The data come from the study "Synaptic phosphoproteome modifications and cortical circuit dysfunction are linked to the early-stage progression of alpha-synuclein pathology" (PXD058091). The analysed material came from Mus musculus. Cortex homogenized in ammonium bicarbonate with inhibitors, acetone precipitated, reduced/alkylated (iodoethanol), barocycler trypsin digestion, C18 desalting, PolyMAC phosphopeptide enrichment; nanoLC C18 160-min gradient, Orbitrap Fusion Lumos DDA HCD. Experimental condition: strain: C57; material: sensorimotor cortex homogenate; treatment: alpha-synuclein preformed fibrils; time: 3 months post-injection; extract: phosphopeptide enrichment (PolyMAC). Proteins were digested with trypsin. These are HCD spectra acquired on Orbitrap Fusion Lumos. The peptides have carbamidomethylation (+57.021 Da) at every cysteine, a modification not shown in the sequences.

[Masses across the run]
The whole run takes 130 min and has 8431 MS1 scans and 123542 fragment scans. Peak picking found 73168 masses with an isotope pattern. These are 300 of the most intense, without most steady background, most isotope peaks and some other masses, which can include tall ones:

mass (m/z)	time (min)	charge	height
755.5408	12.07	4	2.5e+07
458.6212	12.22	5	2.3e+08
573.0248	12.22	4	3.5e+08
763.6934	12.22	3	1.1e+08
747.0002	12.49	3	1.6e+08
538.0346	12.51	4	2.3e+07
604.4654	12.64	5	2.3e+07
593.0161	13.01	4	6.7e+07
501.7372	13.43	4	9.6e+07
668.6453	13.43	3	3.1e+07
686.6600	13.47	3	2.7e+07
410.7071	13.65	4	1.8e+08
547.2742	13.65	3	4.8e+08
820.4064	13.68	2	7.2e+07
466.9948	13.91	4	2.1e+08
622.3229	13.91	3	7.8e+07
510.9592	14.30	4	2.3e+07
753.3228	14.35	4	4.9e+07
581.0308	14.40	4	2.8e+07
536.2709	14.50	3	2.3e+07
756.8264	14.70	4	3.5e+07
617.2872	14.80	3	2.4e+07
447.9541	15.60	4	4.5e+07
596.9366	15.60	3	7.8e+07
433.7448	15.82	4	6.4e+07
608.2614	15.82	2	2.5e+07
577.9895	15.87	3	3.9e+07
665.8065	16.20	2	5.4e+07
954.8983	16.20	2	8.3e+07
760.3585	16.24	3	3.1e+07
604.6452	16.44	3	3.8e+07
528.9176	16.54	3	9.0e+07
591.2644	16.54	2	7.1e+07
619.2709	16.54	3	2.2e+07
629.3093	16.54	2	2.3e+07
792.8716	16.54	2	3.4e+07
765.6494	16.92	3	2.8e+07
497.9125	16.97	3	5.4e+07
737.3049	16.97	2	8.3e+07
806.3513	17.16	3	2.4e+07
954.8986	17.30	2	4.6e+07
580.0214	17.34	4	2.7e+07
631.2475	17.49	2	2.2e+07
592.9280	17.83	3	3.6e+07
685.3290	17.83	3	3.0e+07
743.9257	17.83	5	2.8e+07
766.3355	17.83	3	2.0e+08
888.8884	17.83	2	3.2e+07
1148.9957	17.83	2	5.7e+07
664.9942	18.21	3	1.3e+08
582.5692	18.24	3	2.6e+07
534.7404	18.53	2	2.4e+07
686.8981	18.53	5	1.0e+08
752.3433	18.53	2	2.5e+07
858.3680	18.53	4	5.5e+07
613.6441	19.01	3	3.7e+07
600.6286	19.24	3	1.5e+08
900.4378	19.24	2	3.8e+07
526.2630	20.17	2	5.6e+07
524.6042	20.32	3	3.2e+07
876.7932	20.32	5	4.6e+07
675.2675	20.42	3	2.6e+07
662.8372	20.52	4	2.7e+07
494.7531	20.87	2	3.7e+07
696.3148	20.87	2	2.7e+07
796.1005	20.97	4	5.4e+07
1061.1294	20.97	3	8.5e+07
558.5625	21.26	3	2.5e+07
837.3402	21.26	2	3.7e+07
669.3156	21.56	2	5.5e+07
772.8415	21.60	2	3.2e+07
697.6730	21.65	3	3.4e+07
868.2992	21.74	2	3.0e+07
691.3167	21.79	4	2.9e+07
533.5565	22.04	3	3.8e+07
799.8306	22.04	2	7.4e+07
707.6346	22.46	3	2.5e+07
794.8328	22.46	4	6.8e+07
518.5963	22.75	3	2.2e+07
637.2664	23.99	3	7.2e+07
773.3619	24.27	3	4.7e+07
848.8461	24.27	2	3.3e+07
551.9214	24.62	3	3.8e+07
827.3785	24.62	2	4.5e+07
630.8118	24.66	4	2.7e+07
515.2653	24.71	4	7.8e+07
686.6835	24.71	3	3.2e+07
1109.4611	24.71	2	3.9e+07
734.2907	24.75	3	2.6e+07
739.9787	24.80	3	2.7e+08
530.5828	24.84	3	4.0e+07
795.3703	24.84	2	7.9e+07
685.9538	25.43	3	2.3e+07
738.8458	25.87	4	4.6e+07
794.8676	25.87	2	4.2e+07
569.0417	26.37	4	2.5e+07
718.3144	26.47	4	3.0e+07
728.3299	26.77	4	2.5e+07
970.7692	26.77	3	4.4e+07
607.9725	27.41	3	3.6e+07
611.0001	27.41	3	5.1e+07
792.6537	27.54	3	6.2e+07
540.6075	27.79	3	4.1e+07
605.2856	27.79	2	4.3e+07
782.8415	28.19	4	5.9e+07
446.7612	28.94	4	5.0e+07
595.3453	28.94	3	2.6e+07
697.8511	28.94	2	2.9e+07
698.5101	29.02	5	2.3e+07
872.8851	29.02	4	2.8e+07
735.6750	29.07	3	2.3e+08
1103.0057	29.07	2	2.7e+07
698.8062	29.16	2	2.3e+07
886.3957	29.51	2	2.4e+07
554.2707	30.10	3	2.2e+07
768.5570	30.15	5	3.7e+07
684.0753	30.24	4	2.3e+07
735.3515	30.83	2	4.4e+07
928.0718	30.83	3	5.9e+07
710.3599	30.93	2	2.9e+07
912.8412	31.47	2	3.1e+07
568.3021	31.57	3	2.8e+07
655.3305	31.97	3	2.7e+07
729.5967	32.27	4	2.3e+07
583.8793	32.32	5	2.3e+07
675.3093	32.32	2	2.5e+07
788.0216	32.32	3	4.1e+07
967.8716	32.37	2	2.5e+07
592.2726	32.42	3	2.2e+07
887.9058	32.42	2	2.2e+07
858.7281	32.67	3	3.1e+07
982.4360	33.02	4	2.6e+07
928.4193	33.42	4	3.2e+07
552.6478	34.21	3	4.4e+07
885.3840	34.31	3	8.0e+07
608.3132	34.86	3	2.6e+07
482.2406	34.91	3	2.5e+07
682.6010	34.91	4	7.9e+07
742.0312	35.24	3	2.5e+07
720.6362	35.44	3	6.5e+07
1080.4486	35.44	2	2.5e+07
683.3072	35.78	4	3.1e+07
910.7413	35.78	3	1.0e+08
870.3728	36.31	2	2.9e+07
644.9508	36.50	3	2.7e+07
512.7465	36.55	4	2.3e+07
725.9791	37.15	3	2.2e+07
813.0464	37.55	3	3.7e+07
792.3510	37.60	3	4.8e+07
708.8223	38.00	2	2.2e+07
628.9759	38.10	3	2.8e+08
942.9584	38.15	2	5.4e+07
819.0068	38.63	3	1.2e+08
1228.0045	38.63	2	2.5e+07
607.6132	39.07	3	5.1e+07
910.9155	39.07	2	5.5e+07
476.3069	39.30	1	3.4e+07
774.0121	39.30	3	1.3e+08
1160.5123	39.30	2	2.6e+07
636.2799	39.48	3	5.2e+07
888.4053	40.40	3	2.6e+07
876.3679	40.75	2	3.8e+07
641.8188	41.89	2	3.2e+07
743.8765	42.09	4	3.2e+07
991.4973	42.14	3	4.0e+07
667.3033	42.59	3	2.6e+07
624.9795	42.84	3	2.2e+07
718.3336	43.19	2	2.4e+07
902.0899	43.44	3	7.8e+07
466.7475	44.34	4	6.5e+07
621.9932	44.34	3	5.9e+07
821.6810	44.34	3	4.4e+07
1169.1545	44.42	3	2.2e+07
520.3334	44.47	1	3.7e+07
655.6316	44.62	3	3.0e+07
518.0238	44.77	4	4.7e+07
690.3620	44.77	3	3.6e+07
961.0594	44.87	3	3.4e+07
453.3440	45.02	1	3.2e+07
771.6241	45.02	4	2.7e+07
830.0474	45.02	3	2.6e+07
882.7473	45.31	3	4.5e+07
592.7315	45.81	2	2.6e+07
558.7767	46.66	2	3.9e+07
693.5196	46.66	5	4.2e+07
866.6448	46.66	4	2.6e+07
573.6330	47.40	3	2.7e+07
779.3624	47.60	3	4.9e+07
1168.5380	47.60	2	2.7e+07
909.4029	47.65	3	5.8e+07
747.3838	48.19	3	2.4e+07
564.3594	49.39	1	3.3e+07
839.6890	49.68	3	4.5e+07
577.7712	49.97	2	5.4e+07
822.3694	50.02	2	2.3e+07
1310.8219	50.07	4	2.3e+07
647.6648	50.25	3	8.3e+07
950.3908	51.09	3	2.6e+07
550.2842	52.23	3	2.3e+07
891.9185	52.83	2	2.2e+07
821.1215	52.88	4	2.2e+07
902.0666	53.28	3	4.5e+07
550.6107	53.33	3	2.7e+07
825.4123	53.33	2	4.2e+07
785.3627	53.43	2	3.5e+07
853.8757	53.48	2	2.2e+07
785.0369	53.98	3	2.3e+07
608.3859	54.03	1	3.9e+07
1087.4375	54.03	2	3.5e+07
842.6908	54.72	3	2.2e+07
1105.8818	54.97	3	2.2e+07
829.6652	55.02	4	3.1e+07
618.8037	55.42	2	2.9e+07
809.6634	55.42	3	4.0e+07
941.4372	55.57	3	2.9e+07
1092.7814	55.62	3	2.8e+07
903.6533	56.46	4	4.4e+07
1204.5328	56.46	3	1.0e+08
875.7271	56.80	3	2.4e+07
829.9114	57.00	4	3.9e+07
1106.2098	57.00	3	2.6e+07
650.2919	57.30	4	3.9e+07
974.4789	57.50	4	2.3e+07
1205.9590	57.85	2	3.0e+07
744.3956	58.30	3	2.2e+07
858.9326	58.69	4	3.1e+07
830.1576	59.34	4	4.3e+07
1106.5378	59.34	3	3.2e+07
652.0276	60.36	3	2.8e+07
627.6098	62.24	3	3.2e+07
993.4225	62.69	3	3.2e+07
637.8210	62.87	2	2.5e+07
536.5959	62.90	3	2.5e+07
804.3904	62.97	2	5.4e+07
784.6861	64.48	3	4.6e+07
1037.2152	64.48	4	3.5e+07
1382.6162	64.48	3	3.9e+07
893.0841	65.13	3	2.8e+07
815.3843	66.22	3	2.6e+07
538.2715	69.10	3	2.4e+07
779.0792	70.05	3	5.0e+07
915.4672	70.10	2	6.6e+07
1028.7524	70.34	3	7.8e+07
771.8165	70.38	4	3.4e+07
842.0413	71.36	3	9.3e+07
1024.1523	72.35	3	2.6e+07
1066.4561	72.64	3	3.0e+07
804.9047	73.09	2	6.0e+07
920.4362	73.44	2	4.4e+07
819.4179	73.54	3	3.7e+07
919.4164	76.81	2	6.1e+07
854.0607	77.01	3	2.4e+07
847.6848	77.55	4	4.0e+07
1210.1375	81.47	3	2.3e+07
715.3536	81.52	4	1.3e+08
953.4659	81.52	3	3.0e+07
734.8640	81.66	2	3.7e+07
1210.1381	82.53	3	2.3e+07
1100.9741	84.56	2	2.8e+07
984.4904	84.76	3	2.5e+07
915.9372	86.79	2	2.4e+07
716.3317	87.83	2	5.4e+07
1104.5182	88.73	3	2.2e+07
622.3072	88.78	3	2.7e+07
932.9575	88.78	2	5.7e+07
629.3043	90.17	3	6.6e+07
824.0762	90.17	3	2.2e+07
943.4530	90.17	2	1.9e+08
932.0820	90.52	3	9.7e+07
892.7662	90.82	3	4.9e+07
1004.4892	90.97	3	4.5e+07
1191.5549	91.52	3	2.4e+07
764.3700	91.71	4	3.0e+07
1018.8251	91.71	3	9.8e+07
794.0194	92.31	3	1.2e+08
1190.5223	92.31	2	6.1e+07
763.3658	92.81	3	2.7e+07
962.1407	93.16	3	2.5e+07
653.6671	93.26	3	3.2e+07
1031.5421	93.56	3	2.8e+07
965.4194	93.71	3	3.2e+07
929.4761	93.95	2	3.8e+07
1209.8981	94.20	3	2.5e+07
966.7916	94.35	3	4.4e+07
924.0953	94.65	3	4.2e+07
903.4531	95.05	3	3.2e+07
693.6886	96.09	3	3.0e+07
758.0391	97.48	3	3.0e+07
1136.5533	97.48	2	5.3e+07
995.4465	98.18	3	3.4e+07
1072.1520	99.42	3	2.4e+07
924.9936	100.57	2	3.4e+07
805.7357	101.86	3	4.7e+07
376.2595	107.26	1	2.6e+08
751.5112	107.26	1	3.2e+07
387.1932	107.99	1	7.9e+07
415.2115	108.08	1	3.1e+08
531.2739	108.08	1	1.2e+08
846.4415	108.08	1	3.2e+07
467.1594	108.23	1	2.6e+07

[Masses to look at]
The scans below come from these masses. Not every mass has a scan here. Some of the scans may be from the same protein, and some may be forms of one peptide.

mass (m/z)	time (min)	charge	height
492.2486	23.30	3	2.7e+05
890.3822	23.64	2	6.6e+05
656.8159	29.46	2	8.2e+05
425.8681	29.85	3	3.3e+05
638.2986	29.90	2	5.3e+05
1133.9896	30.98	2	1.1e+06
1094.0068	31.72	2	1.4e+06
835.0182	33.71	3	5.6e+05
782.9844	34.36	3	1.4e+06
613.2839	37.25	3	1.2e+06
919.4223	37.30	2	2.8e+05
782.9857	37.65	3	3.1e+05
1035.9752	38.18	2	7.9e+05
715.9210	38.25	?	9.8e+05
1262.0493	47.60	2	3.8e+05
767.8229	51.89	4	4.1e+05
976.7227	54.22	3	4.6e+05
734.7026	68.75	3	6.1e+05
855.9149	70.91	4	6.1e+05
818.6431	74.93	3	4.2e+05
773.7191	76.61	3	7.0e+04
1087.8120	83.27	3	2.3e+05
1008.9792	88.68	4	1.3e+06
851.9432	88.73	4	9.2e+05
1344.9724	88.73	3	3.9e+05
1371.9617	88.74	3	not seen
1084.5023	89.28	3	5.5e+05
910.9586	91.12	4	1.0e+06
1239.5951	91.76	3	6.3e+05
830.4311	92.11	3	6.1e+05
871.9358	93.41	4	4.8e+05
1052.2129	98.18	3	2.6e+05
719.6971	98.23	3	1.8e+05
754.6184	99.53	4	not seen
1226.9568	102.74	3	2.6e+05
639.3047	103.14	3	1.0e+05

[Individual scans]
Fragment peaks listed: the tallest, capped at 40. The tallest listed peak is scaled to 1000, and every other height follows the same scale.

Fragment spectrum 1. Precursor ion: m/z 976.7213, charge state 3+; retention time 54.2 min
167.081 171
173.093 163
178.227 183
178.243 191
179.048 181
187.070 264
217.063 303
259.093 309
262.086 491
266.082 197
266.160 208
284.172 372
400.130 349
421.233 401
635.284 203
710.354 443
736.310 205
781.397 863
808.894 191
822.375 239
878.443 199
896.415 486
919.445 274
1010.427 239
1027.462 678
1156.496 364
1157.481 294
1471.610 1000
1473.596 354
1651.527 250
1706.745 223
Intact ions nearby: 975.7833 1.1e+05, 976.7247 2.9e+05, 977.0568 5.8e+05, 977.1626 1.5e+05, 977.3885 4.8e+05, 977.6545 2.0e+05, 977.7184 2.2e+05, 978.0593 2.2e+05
Possible peptides: {"M(+15.99)NCS(+79.97)PTSQIDNIGEEEMDASTTHHK": "70%", "M(+15.99)NCSPTS(+79.97)QIDNIGEEEMDASTTHHK": "10%", "M(+15.99)NCSPT(+79.97)SQIDNIGEEEMDASTTHHK": "5%"}
Localization is not certain.
Marked peaks for the leading candidate:
187.070,GE internal
259.093,EE internal
262.086,b2
266.160,y2-H2O
284.172,y2
421.233,y3
710.354,y6
736.310,y13++
781.397,y7
896.415,y8
1010.427,y9-NH3
1027.462,y9
1156.496,y10
1471.610,y13

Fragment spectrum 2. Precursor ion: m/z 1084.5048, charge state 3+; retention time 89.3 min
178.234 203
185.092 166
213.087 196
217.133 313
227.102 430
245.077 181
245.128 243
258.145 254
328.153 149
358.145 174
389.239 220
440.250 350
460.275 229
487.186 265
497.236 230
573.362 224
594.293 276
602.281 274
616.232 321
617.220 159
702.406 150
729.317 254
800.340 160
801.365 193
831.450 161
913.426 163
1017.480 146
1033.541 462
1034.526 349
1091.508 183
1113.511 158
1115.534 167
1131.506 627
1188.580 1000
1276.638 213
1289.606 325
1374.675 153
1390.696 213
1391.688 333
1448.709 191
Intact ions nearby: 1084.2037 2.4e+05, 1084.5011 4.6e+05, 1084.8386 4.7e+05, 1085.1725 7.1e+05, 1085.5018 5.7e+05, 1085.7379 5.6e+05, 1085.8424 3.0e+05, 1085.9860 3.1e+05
Possible peptides: {"KLES(+79.97)PPPSTNPFLEDETTPEMEELALEK": "80%", "KLESPPPS(+79.97)TNPFLEDETTPEMEELALEK": "5%"}
Localization is not certain.
Marked peaks for the leading candidate:
185.092,PS internal
217.133,PF-CO internal
227.102,PE internal
245.077,ED internal
245.128,PF internal
258.145,y2-H2O
358.145,PEM internal
389.239,y3
440.250,b4-H3PO4
460.275,y4
487.186,PEME internal
497.236,PPSTN internal
573.362,y5
602.281,PFLED internal
616.232,PEMEE internal
702.406,y6
729.317,PEMEEL internal
831.450,y7
1017.480,b9
1033.541,b10-H3PO4
1091.508,y9
1113.511,b10-H2O
1131.506,b10
1188.580,y10
1289.606,y11
1390.696,y12
1391.688,y12 isotope

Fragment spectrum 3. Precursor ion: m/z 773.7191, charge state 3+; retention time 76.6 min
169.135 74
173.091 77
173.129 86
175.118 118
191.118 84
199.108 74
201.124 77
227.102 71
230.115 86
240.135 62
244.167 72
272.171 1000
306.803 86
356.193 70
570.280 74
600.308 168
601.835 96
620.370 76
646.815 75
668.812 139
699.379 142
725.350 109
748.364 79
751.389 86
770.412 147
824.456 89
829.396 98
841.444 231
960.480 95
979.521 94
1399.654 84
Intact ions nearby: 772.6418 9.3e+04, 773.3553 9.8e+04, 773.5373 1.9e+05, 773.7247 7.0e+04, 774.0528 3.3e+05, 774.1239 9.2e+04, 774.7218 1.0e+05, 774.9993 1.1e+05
Possible peptides: {"(+42.01)-MEPLHKDAETAAAAAAVAAADPR": "90%"}
Marked peaks:
173.091,TA internal
175.118,y1
199.108,EP-CO internal
227.102,EP internal
272.171,y2
600.308,y6
668.812,b12++
699.379,y7
770.412,y8
841.444,y9

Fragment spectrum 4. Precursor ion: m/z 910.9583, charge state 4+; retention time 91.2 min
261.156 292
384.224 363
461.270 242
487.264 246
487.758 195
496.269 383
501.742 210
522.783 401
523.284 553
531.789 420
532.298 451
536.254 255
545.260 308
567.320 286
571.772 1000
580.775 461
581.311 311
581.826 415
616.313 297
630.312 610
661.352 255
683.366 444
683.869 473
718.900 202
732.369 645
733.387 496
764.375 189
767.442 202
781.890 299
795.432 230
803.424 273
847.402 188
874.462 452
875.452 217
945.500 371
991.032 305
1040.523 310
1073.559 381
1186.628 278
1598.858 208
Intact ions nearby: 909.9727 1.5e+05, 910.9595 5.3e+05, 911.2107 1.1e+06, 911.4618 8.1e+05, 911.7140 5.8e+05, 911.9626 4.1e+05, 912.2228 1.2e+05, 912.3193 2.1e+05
Possible peptides: {"RILS(+79.97)DVTHSAVFGVPAS(+79.97)KSTQLLQAAAAEASLNK": "45%", "RILS(+79.97)DVTHSAVFGVPASKS(+79.97)TQLLQAAAAEASLNK": "35%", "RILS(+79.97)DVTHSAVFGVPASKST(+79.97)QLLQAAAAEASLNK": "15%"}
Localization is not certain.
Marked peaks for the leading candidate:
261.156,y2
384.224,b7-H3PO4++
461.270,y4
496.269,b9-H3PO4++
501.742,b8++
531.789,b10-H3PO4++
536.254,b9-H2O++
545.260,b9++
567.320,b5-H3PO4
571.772,b10-H2O++
580.775,b10++
630.312,b11++
661.352,y6
683.366,b13-H3PO4++
683.869,b13-H3PO4++ isotope
764.375,b6
767.442,b7-H3PO4
781.890,b14++
803.424,y8
847.402,b7-H2O
874.462,y9
945.500,y10
991.032,y20-H3PO4++
1073.559,y11
1186.628,y12
1598.858,y16-NH3

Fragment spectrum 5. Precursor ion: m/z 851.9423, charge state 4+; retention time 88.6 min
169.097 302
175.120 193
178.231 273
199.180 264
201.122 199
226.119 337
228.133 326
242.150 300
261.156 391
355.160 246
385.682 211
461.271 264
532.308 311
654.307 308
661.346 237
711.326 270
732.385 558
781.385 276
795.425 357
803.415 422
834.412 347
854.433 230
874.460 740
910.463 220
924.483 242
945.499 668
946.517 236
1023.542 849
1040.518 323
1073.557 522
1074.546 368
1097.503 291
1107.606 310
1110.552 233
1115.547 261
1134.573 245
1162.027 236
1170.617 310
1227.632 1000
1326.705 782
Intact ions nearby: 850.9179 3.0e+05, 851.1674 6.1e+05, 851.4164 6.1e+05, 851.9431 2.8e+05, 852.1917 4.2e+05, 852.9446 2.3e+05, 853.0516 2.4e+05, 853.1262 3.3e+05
Possible peptides: {"ILSDVTHSAVFGVPASKS(+79.97)TQLLQAAAAEASLNK": "35%", "ILSDVTHSAVFGVPAS(+79.97)KSTQLLQAAAAEASLNK": "35%", "ILSDVTHSAVFGVPASKST(+79.97)QLLQAAAAEASLNK": "20%"}
Localization is not certain.
Marked peaks for the leading candidate:
169.097,PA internal
199.180,a2
201.122,LS internal
228.133,LN internal
242.150,QL internal
261.156,y2
461.271,y4
532.308,y5
661.346,y6
732.385,y7
803.415,y8
874.460,y9
924.483,b9
945.499,y10
1023.542,b10
1073.557,y11
1170.617,b11
1227.632,b12
1326.705,b13

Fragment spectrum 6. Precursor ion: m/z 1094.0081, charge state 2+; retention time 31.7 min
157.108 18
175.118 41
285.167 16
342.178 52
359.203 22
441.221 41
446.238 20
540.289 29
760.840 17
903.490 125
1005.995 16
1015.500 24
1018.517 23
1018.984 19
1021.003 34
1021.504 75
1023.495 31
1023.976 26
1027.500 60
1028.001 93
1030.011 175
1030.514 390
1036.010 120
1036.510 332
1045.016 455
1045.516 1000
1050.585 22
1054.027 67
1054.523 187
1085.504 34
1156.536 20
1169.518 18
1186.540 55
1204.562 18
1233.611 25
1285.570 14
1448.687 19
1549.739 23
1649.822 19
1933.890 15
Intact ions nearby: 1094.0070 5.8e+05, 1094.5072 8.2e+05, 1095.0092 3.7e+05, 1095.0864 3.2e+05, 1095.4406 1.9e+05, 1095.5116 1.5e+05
Possible peptides: {"RQSS(+79.97)VTSQSQDVASLSSPSR": "55%", "RQS(+79.97)SVTSQSQDVASLSSPSR": "45%"}
Localization is not certain.
Marked peaks for the leading candidate:
157.108,y1-H2O
175.118,y1
285.167,b2
342.178,y3-NH3
359.203,y3
441.221,b4-H3PO4
446.238,y4
540.289,b5-H3PO4
903.490,y9
1018.517,y10
1045.016,parent-H3PO4++
1045.516,parent-H3PO4++ isotope
1085.504,parent-NH3++
1186.540,b11-H3PO4
1233.611,y12
1448.687,y14
1549.739,y15

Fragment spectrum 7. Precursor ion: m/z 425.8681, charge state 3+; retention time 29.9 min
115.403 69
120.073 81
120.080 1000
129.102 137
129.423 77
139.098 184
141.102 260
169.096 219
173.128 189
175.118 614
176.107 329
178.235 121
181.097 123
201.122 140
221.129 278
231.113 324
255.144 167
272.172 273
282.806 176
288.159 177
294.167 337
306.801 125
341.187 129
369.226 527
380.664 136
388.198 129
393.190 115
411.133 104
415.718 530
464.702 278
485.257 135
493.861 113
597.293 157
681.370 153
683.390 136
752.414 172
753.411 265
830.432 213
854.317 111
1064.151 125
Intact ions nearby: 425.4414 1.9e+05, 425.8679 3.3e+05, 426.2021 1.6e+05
Possible peptides: {"FTVPASHS(+79.97)PPR": "85%", "FTVPAS(+79.97)HSPPR": "10%"}
Localization is not certain.
Marked peaks for the leading candidate:
120.080,immonium F
141.102,PA-CO internal
169.096,PA internal
173.128,TV-CO internal
175.118,y1
201.122,TV internal
221.129,a2
231.113,b2-H2O
255.144,y2-NH3
272.172,y2
288.159,y5-H3PO4++
369.226,y3
380.664,y6++
393.190,PASH internal
415.718,y8-H3PO4++
464.702,y8++
830.432,y8-H3PO4

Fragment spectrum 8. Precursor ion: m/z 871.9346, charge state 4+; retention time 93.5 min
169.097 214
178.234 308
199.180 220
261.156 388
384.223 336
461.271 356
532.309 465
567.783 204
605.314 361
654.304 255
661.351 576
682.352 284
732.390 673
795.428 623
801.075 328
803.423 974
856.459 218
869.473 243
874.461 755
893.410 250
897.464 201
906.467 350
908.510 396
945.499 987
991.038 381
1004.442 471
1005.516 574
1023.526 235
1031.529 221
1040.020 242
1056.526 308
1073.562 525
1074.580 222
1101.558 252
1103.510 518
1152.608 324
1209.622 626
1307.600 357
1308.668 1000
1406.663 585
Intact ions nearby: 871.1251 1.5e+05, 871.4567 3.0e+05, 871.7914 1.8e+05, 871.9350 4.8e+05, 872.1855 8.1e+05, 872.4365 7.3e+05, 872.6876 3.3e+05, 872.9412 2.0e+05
Possible peptides: {"ILS(+79.97)DVTHSAVFGVPAS(+79.97)KSTQLLQAAAAEASLNK": "15%", "ILSDVTHS(+79.97)AVFGVPAS(+79.97)KSTQLLQAAAAEASLNK": "15%", "ILS(+79.97)DVTHSAVFGVPASKS(+79.97)TQLLQAAAAEASLNK": "15%", "ILSDVTHS(+79.97)AVFGVPASKS(+79.97)TQLLQAAAAEASLNK": "10%"}
Localization is not certain.
Marked peaks for the leading candidate:
169.097,PA internal
199.180,a2
261.156,y2
384.223,LQAA internal
461.271,y4
532.309,y5
605.314,b12-H3PO4++
654.304,b12++
661.351,y6
732.390,y7
803.423,y8
856.459,y9-H2O
874.461,y9
906.467,b9-H3PO4
945.499,y10
991.038,y20-H3PO4++
1004.442,b9
1040.020,y20++
1056.526,y11-NH3
1073.562,y11
1103.510,b10
1152.608,b11-H3PO4
1209.622,b12-H3PO4
1307.600,b12
1406.663,b13

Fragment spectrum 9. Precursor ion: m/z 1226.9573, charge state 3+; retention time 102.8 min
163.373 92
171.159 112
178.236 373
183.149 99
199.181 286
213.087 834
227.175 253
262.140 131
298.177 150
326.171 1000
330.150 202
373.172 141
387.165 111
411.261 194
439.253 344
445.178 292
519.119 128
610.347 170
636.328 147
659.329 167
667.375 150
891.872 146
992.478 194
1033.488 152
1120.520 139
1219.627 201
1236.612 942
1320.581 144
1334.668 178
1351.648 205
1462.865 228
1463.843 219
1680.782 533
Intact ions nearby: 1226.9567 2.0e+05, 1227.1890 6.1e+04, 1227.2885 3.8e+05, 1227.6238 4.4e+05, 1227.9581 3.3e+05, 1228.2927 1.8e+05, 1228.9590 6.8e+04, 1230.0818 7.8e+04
Possible peptides: {"LIEGLKS(+79.97)PDTSLLLPDLLPMTDPFGSTSDAVIDK": "80%"}
Marked peaks:
199.181,a2
227.175,b2
262.140,y2
326.171,LPD internal
330.150,PMT internal
373.172,SDAV internal
439.253,LLPD internal
445.178,PMTD internal
659.329,b12-NH3++
992.478,y10
1033.488,b9
1236.612,y12
1334.668,b12
1351.648,y13
1462.865,b14-H3PO4
1680.782,y16

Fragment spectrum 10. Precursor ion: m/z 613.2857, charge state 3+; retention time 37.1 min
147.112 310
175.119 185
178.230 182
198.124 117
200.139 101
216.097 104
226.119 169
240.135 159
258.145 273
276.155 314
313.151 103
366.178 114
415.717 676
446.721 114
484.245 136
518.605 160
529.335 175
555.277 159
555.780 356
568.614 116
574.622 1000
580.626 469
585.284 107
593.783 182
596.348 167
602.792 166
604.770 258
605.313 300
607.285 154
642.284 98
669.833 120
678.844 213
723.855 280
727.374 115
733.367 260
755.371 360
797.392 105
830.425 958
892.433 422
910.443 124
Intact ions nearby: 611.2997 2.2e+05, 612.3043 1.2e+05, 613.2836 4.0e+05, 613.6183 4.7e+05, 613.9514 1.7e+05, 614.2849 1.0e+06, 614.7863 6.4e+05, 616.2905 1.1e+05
Possible peptides: {"EGS(+79.97)KEFIHPQSIEEK": "99%"}
Marked peaks:
147.112,y1
198.124,PQ-CO internal
216.097,QS internal
226.119,PQ internal
258.145,y2-H2O
276.155,y2
313.151,PQS internal
415.717,y7++
484.245,y8++
555.277,PQSIE internal
580.626,parent-H3PO4+++
605.313,y5
607.285,parent-H2O+++
669.833,y11-H2O++
678.844,y11++
733.367,y6
830.425,y7
910.443,b8-H3PO4

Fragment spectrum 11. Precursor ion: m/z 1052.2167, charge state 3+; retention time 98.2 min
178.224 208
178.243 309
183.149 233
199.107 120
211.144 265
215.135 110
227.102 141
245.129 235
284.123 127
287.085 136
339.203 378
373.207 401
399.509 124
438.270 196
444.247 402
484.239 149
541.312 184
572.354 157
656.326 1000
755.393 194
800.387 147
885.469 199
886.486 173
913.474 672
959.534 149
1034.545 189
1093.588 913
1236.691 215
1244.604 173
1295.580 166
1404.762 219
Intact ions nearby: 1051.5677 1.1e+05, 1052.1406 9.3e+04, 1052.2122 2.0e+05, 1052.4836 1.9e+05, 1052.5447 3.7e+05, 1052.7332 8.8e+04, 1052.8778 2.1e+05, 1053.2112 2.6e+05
Possible peptides: {"KGGQAVDSGIPLLSVS(+79.97)DPFIPLQVPDAPEK": "65%", "KGGQAVDSGIPLLS(+79.97)VSDPFIPLQVPDAPEK": "25%"}
Localization is not certain.
Marked peaks for the leading candidate:
183.149,IP-CO internal
199.107,PE-CO internal
211.144,IP internal
227.102,PE internal
245.129,PF internal
284.123,PDA internal
339.203,PLQ internal
373.207,y3
438.270,PLQV internal
444.247,y4
541.312,b6
656.326,b7
755.393,y7
800.387,b9
913.474,b10
1093.588,y10
1236.691,b13
1404.762,b15-H2O

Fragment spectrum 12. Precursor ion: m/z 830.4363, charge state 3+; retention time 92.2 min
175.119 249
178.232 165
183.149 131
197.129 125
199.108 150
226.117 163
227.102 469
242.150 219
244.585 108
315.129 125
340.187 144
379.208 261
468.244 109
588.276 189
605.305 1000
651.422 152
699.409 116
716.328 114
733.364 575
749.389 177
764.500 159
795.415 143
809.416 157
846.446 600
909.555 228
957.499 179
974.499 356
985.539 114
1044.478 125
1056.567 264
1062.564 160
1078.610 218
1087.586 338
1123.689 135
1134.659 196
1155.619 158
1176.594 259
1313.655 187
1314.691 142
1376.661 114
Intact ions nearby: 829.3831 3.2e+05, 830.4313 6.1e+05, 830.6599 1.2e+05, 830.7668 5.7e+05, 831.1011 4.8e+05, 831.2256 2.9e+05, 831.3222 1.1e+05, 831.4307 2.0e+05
Possible peptides: {"KVS(+79.97)LLQIAENPELQLQPEGFR": "99%"}
Marked peaks:
175.119,y1
199.108,PE-CO internal
226.117,QP internal
227.102,PE internal
242.150,LQ internal
315.129,AEN internal
340.187,PEL internal
379.208,y3
468.244,PELQ internal
588.276,y5-NH3
605.305,y5
651.422,b6-H3PO4
716.328,y6-NH3
733.364,y6
749.389,b6
764.500,b7-H3PO4
846.446,y7
974.499,y8
1062.564,b9
1078.610,b10-H3PO4
1087.586,y9
1176.594,b10

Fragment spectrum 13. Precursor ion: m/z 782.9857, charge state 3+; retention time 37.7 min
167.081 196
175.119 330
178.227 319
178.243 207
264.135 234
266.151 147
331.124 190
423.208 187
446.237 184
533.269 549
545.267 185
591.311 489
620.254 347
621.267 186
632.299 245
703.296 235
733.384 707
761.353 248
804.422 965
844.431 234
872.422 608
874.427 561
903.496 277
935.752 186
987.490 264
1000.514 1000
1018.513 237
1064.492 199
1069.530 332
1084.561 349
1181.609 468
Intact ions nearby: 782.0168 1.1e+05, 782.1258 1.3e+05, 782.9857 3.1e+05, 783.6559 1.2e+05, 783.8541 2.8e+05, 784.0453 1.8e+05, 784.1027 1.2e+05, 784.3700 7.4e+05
Possible peptides: {"RQS(+79.97)S(+79.97)VTSQS(+79.97)QDVASLSSPSR": "30%", "RQS(+79.97)S(+79.97)VTS(+79.97)QSQDVASLSSPSR": "25%", "RQS(+79.97)S(+79.97)VT(+79.97)SQSQDVASLSSPSR": "15%"}
Localization is not certain.
Marked peaks for the leading candidate:
175.119,y1
446.237,y4
533.269,y5
620.254,b5-H3PO4
733.384,y7
804.422,y8
903.496,y9
1000.514,y10-H2O
1018.513,y10

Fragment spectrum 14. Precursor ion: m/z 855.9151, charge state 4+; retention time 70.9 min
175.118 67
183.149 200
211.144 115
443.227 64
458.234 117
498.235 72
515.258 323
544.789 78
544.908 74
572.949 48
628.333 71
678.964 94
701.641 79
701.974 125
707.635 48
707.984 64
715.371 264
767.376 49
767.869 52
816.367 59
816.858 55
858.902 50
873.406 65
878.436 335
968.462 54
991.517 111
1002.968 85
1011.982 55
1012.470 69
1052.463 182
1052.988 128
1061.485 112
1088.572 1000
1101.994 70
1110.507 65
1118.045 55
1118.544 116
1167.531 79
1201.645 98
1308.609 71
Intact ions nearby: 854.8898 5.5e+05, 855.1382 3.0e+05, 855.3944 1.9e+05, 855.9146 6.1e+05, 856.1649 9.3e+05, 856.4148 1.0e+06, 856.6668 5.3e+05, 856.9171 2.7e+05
Possible peptides: {"KASNPAGS(+79.97)GPNHHAPQLSSDSVLPLYSLGPGER": "40%", "KAS(+79.97)NPAGSGPNHHAPQLSSDSVLPLYSLGPGER": "35%", "KASNPAGSGPNHHAPQLS(+79.97)SDSVLPLYSLGPGER": "5%", "KASNPAGSGPNHHAPQLSS(+79.97)DSVLPLYSLGPGER": "5%"}
Localization is not certain.
Marked peaks for the leading candidate:
175.118,y1
183.149,LP-CO internal
211.144,LP internal
458.234,y4
498.235,y5-NH3
515.258,y5
544.789,y10++
628.333,y6
707.635,b21+++
715.371,y7
767.376,b16-H3PO4++
816.367,b16++
878.436,y8
968.462,b20-H3PO4++
991.517,y9
1011.982,b21-H3PO4++
1088.572,y10
1101.994,b22-NH3++
1110.507,b22++
1118.045,b23-H3PO4++
1118.544,b23-H3PO4++ isotope
1201.645,y11
1308.609,b14-H3PO4

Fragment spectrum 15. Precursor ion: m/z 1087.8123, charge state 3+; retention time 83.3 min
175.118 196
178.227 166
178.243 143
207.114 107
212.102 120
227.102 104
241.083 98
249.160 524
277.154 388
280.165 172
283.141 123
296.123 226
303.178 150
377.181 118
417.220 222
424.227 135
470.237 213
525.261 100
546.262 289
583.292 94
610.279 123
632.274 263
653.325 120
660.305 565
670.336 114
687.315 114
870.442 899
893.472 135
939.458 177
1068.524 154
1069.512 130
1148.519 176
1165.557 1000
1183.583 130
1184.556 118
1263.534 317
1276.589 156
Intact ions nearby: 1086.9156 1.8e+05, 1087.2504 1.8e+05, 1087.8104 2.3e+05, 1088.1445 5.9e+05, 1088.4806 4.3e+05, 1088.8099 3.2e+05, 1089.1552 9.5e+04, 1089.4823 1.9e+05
Possible peptides: {"YIFSPGGLSES(+79.97)PGQLEQQPES(+79.97)PLNENQR": "45%", "YIFS(+79.97)PGGLSESPGQLEQQPES(+79.97)PLNENQR": "30%", "YIFSPGGLS(+79.97)ESPGQLEQQPES(+79.97)PLNENQR": "15%"}
Localization is not certain.
Marked peaks for the leading candidate:
175.118,y1
212.102,PGG internal
227.102,PE internal
249.160,a2
277.154,b2
283.141,PGQ internal
303.178,y2
417.220,y3
424.227,b3
470.237,y8-H3PO4++
546.262,y4
632.274,y10++
653.325,PGQLEQ internal
660.305,y5
870.442,y7
939.458,y8-H3PO4
1165.557,y10-H3PO4
1263.534,y10

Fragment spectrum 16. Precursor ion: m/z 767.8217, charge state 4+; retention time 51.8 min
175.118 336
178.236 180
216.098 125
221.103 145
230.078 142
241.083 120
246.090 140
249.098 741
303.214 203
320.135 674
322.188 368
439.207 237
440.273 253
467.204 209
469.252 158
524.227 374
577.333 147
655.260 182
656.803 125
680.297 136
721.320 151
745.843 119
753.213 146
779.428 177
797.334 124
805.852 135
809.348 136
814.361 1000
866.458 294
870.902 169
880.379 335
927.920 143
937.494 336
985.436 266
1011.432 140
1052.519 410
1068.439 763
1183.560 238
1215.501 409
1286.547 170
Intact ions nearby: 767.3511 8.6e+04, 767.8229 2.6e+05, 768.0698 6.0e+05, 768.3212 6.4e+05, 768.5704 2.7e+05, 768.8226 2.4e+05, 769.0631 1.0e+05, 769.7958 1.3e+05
Possible peptides: {"MNCS(+79.97)PTSQIDNIGEEEMDASTTHHKR": "80%", "MNCSPTS(+79.97)QIDNIGEEEMDASTTHHKR": "10%", "MNCSPT(+79.97)SQIDNIGEEEMDASTTHHKR": "5%"}
Localization is not certain.
Marked peaks for the leading candidate:
175.118,y1
216.098,SQ internal
230.078,DN internal
246.090,b2
303.214,y2
440.273,y3
469.252,y8++
524.227,y13+++
577.333,y4
656.803,y11++
721.320,y12++
753.213,b6-H2O
779.428,y6
805.852,y14-NH3++
814.361,y14++
866.458,y7
870.902,y15++
927.920,y16++
937.494,y8
985.436,y17++
1052.519,y9
1183.560,y10

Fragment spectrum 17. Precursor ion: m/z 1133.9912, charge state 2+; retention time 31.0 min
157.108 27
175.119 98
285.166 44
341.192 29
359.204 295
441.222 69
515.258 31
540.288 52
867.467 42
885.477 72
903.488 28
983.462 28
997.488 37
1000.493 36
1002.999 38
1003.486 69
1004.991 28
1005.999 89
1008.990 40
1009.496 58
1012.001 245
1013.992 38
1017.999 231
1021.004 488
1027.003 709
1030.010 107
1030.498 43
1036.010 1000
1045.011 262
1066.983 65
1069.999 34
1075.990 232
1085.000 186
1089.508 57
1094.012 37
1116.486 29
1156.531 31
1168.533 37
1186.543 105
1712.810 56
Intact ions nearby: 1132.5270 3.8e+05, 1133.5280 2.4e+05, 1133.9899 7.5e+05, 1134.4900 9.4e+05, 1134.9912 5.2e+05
Possible peptides: {"RQSS(+79.97)VTSQSQDVASLSS(+79.97)PSR": "40%", "RQS(+79.97)SVTSQSQDVASLSS(+79.97)PSR": "30%"}
Localization is not certain.
Marked peaks for the leading candidate:
157.108,y1-H2O
175.119,y1
285.166,b2
341.192,y3-H2O
359.204,y3
441.222,b4-H3PO4
515.258,y5-H3PO4
540.288,b5-H3PO4
885.477,y9-H3PO4
983.462,y9
1000.493,y10-H3PO4
1085.000,parent-H3PO4++
1186.543,b11-H3PO4

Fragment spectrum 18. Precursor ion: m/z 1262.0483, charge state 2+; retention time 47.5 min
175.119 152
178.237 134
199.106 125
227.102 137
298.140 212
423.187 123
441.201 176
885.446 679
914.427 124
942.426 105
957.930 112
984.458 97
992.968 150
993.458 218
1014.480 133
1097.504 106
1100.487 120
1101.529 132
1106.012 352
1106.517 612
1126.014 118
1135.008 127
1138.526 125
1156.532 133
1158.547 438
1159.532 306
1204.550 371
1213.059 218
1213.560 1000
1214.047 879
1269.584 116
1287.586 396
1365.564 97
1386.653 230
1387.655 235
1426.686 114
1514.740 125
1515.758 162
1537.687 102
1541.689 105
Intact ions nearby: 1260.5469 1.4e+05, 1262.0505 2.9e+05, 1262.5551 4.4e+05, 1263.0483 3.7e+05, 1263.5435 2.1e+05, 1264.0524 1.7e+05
Possible peptides: {"(+42.01)-ATPEAS(+79.97)GSGEKVEGSEPSVTYYR": "65%", "(+42.01)-ATPEASGS(+79.97)GEKVEGSEPSVTYYR": "35%"}
Localization is not certain.
Marked peaks for the leading candidate:
175.119,y1
199.106,TP internal
227.102,PE internal
298.140,PEA internal
423.187,b4-H2O
441.201,b4
885.446,y7
914.427,y17-NH3++
992.968,y19-H3PO4++
1014.480,y8
1101.529,y9
1106.012,y21-H3PO4++
1106.517,y21-H3PO4++ isotope
1126.014,b22-H3PO4++
1138.526,b12-H3PO4
1156.532,y22-H3PO4++
1158.547,y10
1213.059,parent-H3PO4++
1269.584,y11-H2O
1287.586,y11
1365.564,b13
1386.653,y12
1387.655,y12 isotope
1514.740,y13

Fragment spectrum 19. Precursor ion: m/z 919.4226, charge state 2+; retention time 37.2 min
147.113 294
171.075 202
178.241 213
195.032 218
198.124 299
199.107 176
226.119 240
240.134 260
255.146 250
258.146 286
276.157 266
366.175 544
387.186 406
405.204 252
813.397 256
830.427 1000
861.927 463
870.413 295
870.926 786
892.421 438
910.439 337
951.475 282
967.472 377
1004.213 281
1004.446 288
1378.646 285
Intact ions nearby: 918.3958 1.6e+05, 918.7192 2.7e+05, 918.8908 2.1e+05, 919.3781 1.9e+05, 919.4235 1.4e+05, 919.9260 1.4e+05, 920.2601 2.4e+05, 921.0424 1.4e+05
The same neutral mass as scan 10, in a different charge state and at about the same time. Recurring here: that scan's y1, y2 and y7.
Possible peptides: {"EGS(+79.97)KEFIHPQSIEEK": "90%"}
Marked peaks:
147.113,y1
258.146,y2-H2O
276.157,y2
387.186,y3-H2O
405.204,y3
813.397,y7-NH3
830.427,y7
910.439,b8-H3PO4
967.472,y8

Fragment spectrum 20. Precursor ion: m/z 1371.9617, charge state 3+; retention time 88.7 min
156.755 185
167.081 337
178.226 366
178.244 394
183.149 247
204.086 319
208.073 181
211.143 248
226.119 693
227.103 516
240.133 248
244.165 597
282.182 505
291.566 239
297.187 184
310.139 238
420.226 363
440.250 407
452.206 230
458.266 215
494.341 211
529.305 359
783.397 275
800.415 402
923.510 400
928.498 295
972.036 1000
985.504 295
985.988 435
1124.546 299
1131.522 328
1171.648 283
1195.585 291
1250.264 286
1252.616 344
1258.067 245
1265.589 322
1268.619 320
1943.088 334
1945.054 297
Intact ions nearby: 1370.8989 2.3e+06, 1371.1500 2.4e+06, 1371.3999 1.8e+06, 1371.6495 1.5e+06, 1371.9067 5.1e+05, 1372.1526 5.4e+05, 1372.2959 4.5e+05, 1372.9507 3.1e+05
Possible peptides: {"KLESPPPS(+79.97)TNPFLEDETT(+79.97)PEMEELALEKGELEQPK with an M+1 precursor": "15%", "KLES(+79.97)PPPSTNPFLEDETT(+79.97)PEMEELALEKGELEQPK with an M+1 precursor": "15%", "KLESPPPST(+79.97)NPFLEDETT(+79.97)PEMEELALEKGELEQPK with an M+1 precursor": "10%", "KLESPPPS(+79.97)TNPFLEDET(+79.97)TPEMEELALEKGELEQPK with an M+1 precursor": "5%"}
Localization is not certain.
Marked peaks for the leading candidate:
244.165,y2
440.250,b4-H2O
458.266,b4
783.397,y7-NH3
800.415,y7
928.498,y8
985.504,y17++
1131.522,b10

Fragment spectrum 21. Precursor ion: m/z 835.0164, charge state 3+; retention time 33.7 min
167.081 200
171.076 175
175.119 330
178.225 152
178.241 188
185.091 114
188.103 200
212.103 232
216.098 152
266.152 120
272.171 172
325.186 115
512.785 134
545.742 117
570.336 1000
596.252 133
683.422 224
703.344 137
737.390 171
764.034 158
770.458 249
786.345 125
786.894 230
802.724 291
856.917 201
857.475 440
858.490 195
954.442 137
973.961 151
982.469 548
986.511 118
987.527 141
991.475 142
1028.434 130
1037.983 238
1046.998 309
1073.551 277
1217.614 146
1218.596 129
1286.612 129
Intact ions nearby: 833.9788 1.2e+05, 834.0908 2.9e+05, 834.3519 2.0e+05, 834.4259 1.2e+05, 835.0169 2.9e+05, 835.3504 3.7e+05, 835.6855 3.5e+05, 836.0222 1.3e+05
Possible peptides: {"NT(+79.97)QGGHSRNSS(+79.97)GSSESSLPNLAR": "20%", "NT(+79.97)QGGHS(+79.97)RNSSGSSESSLPNLAR": "15%", "NTQGGHS(+79.97)RNSS(+79.97)GSSESSLPNLAR": "15%", "NT(+79.97)QGGHSRNS(+79.97)SGSSESSLPNLAR": "10%"}
Localization is not certain.
Marked peaks for the leading candidate:
175.119,y1
325.186,LPN internal
570.336,y5
683.422,y6
770.458,y7
857.475,y8
986.511,y9
991.475,y20-H3PO4++
1073.551,y10
1217.614,y12
1286.612,y13-H3PO4

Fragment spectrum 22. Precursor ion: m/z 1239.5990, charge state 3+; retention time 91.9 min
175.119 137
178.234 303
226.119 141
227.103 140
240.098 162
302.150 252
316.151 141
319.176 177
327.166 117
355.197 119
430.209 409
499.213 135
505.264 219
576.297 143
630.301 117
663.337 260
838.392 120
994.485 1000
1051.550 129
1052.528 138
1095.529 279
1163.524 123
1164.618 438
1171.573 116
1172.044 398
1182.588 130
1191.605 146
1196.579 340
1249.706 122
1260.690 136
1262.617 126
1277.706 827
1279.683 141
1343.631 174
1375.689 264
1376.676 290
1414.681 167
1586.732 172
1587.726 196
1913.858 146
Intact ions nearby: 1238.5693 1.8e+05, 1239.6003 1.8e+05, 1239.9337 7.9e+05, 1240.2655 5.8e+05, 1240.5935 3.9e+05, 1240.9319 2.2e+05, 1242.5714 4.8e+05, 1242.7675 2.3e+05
Possible peptides: {"LPEKLGGS(+79.97)AESLIPGFQPTQGDAFTTPSFSAGTAEK": "60%", "LPEKLGGSAES(+79.97)LIPGFQPTQGDAFTTPSFSAGTAEK": "30%"}
Localization is not certain.
Marked peaks for the leading candidate:
226.119,QP internal
227.103,PE internal
302.150,PGF internal
327.166,QPT internal
355.197,PEK internal
430.209,PGFQ internal
499.213,PTQGD internal
505.264,y5
576.297,y6
663.337,y7
994.485,y10
1051.550,b11-H3PO4
1095.529,y11
1164.618,b12-H3PO4
1171.573,y23++
1196.579,y12
1262.617,b12
1277.706,b13-H3PO4
1343.631,y13
1375.689,b13
1414.681,y14
1586.732,y16
1587.726,y16 isotope

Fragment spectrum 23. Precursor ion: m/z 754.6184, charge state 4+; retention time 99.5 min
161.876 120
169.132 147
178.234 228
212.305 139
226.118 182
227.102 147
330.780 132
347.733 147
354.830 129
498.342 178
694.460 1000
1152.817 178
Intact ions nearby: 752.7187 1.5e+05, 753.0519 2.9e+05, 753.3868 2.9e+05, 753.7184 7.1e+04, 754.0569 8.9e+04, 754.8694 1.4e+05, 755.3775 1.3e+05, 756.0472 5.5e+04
Possible peptides: {"S(+79.97)DSRSES(+79.97)PEPGYVVTSSGLLLPVLLPR": "10%", "SDSRS(+79.97)ES(+79.97)PEPGYVVTSSGLLLPVLLPR": "5%", "SDS(+79.97)RSES(+79.97)PEPGYVVTSSGLLLPVLLPR": "5%", "SDSRSES(+79.97)PEPGYVVTSS(+79.97)GLLLPVLLPR": "5%"}
Localization is not certain.
Marked peaks for the leading candidate:
227.102,PE internal
347.733,y6++
498.342,y4
694.460,y6

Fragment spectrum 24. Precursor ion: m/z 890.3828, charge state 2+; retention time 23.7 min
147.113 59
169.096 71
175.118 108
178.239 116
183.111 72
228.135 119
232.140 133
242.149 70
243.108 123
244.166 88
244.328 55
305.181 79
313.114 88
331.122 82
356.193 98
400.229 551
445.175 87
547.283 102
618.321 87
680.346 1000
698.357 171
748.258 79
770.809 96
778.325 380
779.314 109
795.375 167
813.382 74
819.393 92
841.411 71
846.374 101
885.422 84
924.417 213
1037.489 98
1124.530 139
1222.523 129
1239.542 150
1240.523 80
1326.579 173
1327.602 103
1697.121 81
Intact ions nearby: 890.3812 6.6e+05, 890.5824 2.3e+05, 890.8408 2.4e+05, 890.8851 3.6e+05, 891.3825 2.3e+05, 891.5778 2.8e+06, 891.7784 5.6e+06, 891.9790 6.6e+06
Possible peptides: {"LNQSDSIEDPNS(+79.97)PAGR": "99%"}
Marked peaks:
169.096,PA internal
175.118,y1
228.135,b2
232.140,y2
243.108,NQ internal
313.114,QSD-H2O internal
331.122,QSD internal
356.193,b3
400.229,y4
680.346,y7-H3PO4
778.325,y7
795.375,y8-H3PO4
924.417,y9-H3PO4
1124.530,y11-H3PO4
1326.579,y13-H3PO4

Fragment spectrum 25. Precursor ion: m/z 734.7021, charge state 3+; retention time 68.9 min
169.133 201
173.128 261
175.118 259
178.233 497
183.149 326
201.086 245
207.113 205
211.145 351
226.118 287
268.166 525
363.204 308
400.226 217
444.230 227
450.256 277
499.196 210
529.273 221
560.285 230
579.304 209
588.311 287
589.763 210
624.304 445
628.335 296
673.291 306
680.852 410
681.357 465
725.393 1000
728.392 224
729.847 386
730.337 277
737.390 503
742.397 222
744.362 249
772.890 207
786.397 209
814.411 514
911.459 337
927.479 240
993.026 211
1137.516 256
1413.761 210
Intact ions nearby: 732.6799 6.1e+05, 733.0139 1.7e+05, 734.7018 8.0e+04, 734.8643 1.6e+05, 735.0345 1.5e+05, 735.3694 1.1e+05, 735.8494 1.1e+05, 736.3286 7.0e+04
Possible peptides: {"S(+79.97)LLGRSLELNGAGEPVEGAPR": "80%", "SLLGRS(+79.97)LELNGAGEPVEGAPR": "10%"}
Localization is not certain.
Marked peaks for the leading candidate:
175.118,y1
226.118,GAP internal
363.204,y7++
400.226,y4
529.273,y5
628.335,y6
725.393,y7
730.337,b14-H2O++
911.459,y9

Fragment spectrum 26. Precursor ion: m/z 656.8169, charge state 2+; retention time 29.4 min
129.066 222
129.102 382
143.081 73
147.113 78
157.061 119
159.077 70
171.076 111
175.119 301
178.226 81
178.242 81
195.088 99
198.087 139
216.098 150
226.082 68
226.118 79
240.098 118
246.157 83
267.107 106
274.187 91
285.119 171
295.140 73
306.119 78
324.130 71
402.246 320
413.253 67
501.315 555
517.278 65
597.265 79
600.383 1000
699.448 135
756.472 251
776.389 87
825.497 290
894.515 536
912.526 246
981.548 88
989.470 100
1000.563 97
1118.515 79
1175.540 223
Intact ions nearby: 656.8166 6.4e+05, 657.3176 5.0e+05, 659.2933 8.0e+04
Possible peptides: {"GASSSS(+79.97)GVVVQVR": "98%"}
Marked peaks:
129.066,b2
159.077,AS internal
175.119,y1
198.087,b3-H2O
216.098,b3
274.187,y2
285.119,b4-H2O
402.246,y3
413.253,y8-H3PO4++
501.315,y4
600.383,y5
699.448,y6
756.472,y7
825.497,y8-H3PO4
912.526,y9-H3PO4

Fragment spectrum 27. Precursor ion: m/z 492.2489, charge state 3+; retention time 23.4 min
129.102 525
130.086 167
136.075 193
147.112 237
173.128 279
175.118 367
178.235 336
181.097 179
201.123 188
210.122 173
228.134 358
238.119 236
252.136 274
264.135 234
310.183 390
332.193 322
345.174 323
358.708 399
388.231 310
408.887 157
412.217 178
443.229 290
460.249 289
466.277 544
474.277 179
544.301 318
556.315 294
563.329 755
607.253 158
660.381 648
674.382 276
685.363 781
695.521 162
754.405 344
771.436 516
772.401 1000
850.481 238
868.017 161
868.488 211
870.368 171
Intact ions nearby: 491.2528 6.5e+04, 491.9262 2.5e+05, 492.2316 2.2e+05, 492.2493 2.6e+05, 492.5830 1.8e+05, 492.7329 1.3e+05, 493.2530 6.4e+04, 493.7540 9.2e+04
Possible peptides: {"VQTT(+79.97)PPPTIQGQK": "75%", "VQT(+79.97)TPPPTIQGQK": "25%"}
Localization is not certain.
Marked peaks for the leading candidate:
129.102,y1-H2O
130.086,y1-NH3
147.112,y1
210.122,b2-H2O
228.134,b2
332.193,y3
412.217,b4-H3PO4
443.229,y4-NH3
460.249,y4
556.315,y5-NH3
607.253,b5
674.382,y6
754.405,y7-NH3
771.436,y7
850.481,y8-H2O
868.488,y8

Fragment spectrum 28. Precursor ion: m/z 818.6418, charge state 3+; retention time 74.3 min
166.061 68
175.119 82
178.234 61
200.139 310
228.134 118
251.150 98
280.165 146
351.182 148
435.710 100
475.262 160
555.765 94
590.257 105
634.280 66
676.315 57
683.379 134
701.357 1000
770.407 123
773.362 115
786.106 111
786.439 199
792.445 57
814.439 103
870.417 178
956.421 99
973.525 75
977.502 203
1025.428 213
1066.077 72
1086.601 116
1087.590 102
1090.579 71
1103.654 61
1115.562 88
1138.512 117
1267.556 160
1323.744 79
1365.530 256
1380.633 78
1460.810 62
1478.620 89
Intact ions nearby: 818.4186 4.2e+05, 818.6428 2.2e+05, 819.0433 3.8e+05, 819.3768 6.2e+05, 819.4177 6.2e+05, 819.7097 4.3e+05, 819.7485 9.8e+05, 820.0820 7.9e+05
Possible peptides: {"YAGLDDT(+79.97)DS(+79.97)EDELPPGWEER": "50%", "Y(+79.97)AGLDDTDS(+79.97)EDELPPGWEER": "5%"}
Localization is not certain.
Marked peaks for the leading candidate:
175.119,y1
435.710,y7++
676.315,y5
773.362,y6
870.417,y7

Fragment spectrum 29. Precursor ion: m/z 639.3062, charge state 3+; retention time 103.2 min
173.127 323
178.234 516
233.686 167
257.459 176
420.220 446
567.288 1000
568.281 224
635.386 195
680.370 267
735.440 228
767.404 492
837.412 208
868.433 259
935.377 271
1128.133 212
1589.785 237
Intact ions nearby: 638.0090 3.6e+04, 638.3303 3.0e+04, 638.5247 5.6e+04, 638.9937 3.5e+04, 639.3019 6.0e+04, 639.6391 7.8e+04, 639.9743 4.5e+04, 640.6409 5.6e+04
Possible peptides: {"T(+79.97)PTSPLEELTSLFTSGR": "50%", "TPTS(+79.97)PLEELTSLFTSGR": "35%"}
Localization is not certain.
Marked peaks for the leading candidate:
420.220,y4
567.288,y5
680.370,y6
767.404,y7
935.377,b8

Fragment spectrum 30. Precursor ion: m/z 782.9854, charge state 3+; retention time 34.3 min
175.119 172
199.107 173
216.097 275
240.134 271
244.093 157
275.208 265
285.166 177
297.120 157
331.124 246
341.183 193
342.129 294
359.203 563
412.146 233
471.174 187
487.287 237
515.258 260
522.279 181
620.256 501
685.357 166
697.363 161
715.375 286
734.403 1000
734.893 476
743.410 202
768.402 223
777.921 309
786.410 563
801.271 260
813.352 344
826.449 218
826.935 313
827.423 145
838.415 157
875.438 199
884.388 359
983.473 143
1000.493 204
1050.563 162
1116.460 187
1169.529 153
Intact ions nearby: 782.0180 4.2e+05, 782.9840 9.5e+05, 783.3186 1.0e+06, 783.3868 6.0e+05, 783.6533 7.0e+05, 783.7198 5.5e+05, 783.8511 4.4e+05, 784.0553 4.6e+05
Possible peptides: {"RQS(+79.97)S(+79.97)VTSQSQDVASLSS(+79.97)PSR": "65%", "RQS(+79.97)S(+79.97)VTSQSQDVASLS(+79.97)SPSR": "20%"}
Localization is not certain.
Marked peaks for the leading candidate:
175.119,y1
285.166,b2
331.124,SQD internal
359.203,y3
515.258,y5-H3PO4
620.256,b5-H3PO4
715.375,y7-H3PO4
786.410,y8-H3PO4
801.271,b6-H2O
813.352,y7
884.388,y8

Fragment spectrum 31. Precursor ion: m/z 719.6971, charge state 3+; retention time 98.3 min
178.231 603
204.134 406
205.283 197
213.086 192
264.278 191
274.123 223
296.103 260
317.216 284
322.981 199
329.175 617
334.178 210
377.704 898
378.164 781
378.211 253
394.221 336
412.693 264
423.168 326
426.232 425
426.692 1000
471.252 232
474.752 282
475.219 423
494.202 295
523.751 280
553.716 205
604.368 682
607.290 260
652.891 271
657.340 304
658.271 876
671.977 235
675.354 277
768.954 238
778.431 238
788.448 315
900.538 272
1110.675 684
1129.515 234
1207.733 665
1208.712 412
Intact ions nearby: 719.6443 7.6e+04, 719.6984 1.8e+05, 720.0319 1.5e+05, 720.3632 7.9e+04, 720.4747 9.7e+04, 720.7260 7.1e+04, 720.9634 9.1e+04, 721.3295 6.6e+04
Possible peptides: {"GPRT(+79.97)PS(+79.97)PPPPILEDIILGK": "99%"}
Marked peaks:
204.134,y2
317.216,y3
378.164,b7-H3PO4++
394.221,b4-H3PO4
426.692,b8-H3PO4++
475.219,b9-H3PO4++
604.368,y11++
652.891,y12++
658.271,b6-H3PO4
900.538,y8
1110.675,y10
1207.733,y11

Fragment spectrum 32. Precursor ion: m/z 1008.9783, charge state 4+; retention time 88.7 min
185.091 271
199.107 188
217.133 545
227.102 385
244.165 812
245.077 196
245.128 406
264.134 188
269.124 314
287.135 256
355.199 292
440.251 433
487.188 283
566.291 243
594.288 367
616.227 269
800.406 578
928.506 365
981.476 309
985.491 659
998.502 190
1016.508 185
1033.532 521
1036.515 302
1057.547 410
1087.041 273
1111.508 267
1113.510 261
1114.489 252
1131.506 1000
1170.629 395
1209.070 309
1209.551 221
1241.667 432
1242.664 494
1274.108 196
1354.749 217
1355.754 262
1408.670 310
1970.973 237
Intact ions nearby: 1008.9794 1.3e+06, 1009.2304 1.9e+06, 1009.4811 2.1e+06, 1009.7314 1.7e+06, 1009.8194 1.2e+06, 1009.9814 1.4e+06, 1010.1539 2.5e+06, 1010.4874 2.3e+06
Possible peptides: {"KLES(+79.97)PPPSTNPFLEDETTPEMEELALEKGELEQPK": "85%"}
Marked peaks:
185.091,PS internal
199.107,TP internal
217.133,PF-CO internal
227.102,PE internal
244.165,y2
245.077,ED internal
245.128,PF internal
355.199,y3-NH3
440.251,b4-H3PO4
594.288,PPPSTN internal
616.227,PEMEE internal
800.406,y7
928.506,y8
985.491,y17++
1033.532,b10-H3PO4
1057.547,y9
1114.489,b10-NH3
1131.506,b10
1170.629,y10
1241.667,y11
1242.664,y11 isotope
1354.749,y12
1355.754,y12 isotope

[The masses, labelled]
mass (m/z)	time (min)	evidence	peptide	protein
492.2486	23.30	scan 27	VQTT(+79.97)PPPTIQGQK (site uncertain)	Aak1
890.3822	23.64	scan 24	LNQSDSIEDPNS(+79.97)PAGR	Hook3
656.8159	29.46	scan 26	GASSSS(+79.97)GVVVQVR	Stum
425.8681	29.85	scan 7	FTVPASHS(+79.97)PPR (site uncertain)	Nyap2
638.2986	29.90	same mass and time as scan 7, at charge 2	FTVPASHS(+79.97)PPR (site uncertain)	Nyap2
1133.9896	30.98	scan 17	RQSS(+79.97)VTSQSQDVASLSS(+79.97)PSR (only a guess)	Atp2b2, if the peptide is right
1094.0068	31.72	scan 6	RQSS(+79.97)VTSQSQDVASLSSPSR (site uncertain)	Atp2b2
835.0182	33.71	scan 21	NT(+79.97)QGGHSRNSS(+79.97)GSSESSLPNLAR (only a guess)	Aak1, if the peptide is right
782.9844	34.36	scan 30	RQS(+79.97)S(+79.97)VTSQSQDVASLSS(+79.97)PSR (uncertain)	Atp2b2, if the peptide is right
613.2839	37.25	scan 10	EGS(+79.97)KEFIHPQSIEEK	Ate1
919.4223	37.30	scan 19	EGS(+79.97)KEFIHPQSIEEK	Ate1
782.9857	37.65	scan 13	RQS(+79.97)S(+79.97)VTSQS(+79.97)QDVASLSSPSR (only a guess)	Atp2b2, if the peptide is right
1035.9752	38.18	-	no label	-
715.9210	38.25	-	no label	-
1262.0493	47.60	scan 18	(+42.01)-ATPEAS(+79.97)GSGEKVEGSEPSVTYYR (site uncertain)	Cyb5b
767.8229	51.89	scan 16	MNCS(+79.97)PTSQIDNIGEEEMDASTTHHKR (site uncertain)	Akt3
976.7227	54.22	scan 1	M(+15.99)NCS(+79.97)PTSQIDNIGEEEMDASTTHHK (site uncertain)	Akt3
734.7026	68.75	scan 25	S(+79.97)LLGRSLELNGAGEPVEGAPR (site uncertain)	Strn4
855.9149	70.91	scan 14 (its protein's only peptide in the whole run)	KASNPAGS(+79.97)GPNHHAPQLSSDSVLPLYSLGPGER (site uncertain)	Adcy8 (rests on one peptide)
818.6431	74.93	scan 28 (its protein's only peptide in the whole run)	YAGLDDT(+79.97)DS(+79.97)EDELPPGWEER (uncertain)	Wwox, if the peptide is right (rests on one peptide)
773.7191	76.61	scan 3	(+42.01)-MEPLHKDAETAAAAAAVAAADPR	Stum
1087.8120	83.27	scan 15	YIFSPGGLSES(+79.97)PGQLEQQPES(+79.97)PLNENQR (site uncertain)	Tyro3
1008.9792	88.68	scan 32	KLES(+79.97)PPPSTNPFLEDETTPEMEELALEKGELEQPK	Vps53
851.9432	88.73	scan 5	ILSDVTHSAVFGVPASKS(+79.97)TQLLQAAAAEASLNK (site uncertain)	Aak1
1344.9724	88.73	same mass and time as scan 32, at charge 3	KLES(+79.97)PPPSTNPFLEDETTPEMEELALEKGELEQPK	Vps53
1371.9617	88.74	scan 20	KLESPPPS(+79.97)TNPFLEDETT(+79.97)PEMEELALEKGELEQPK with an M+1 precursor (only a guess)	Vps53, if the peptide is right
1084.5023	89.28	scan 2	KLES(+79.97)PPPSTNPFLEDETTPEMEELALEK (site uncertain)	Vps53
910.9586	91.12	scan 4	RILS(+79.97)DVTHSAVFGVPAS(+79.97)KSTQLLQAAAAEASLNK (site uncertain)	Aak1
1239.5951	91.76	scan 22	LPEKLGGS(+79.97)AESLIPGFQPTQGDAFTTPSFSAGTAEK (site uncertain)	Aak1
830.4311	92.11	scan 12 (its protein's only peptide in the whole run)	KVS(+79.97)LLQIAENPELQLQPEGFR	Klhdc7a (rests on one peptide)
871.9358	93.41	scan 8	ILS(+79.97)DVTHSAVFGVPAS(+79.97)KSTQLLQAAAAEASLNK (only a guess)	Aak1, if the peptide is right
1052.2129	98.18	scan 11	KGGQAVDSGIPLLSVS(+79.97)DPFIPLQVPDAPEK (site uncertain)	Aak1
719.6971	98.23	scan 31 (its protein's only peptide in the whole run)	GPRT(+79.97)PS(+79.97)PPPPILEDIILGK	Zc3h13 (rests on one peptide)
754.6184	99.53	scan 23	S(+79.97)DSRSES(+79.97)PEPGYVVTSSGLLLPVLLPR (only a guess)	Als2, if the peptide is right
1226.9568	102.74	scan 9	LIEGLKS(+79.97)PDTSLLLPDLLPMTDPFGSTSDAVIDK (uncertain)	Aak1, if the peptide is right
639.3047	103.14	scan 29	T(+79.97)PTSPLEELTSLFTSGR (site uncertain)	Nyap2

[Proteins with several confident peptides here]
- Scans 1 and 16: 2 peptides of RAC-gamma serine/threonine-protein kinase (Akt3, Q9WUA6). These scans cover residues 117-142 of its 479 residues.
- Scans 2 and 32: 2 peptides of Vacuolar protein sorting-associated protein 53 homolog (Vps53, Q8CCB4). These scans cover residues 374-408 of its 832 residues. Scan 20 may belong here too.
- Scans 3 and 26: 2 peptides of Protein stum homolog (Stum, Q0VBF8). These scans cover residues 1-36 of its 141 residues.
- Scans 4, 5, 11, 22 and 27: 5 peptides of AP2-associated protein kinase 1 (Aak1, Q3UHJ0). These scans cover residues 601-613, 632-665, 722-757 and 759-788 of its 959 residues. Scans 8, 9 and 21 may belong here too.
- Scans 7 and 29: 2 peptides of Neuronal tyrosine-phosphorylated phosphoinositide-3-kinase adapter 2 (Nyap2, Q8BM65). These scans cover residues 177-187 and 535-551 of its 682 residues.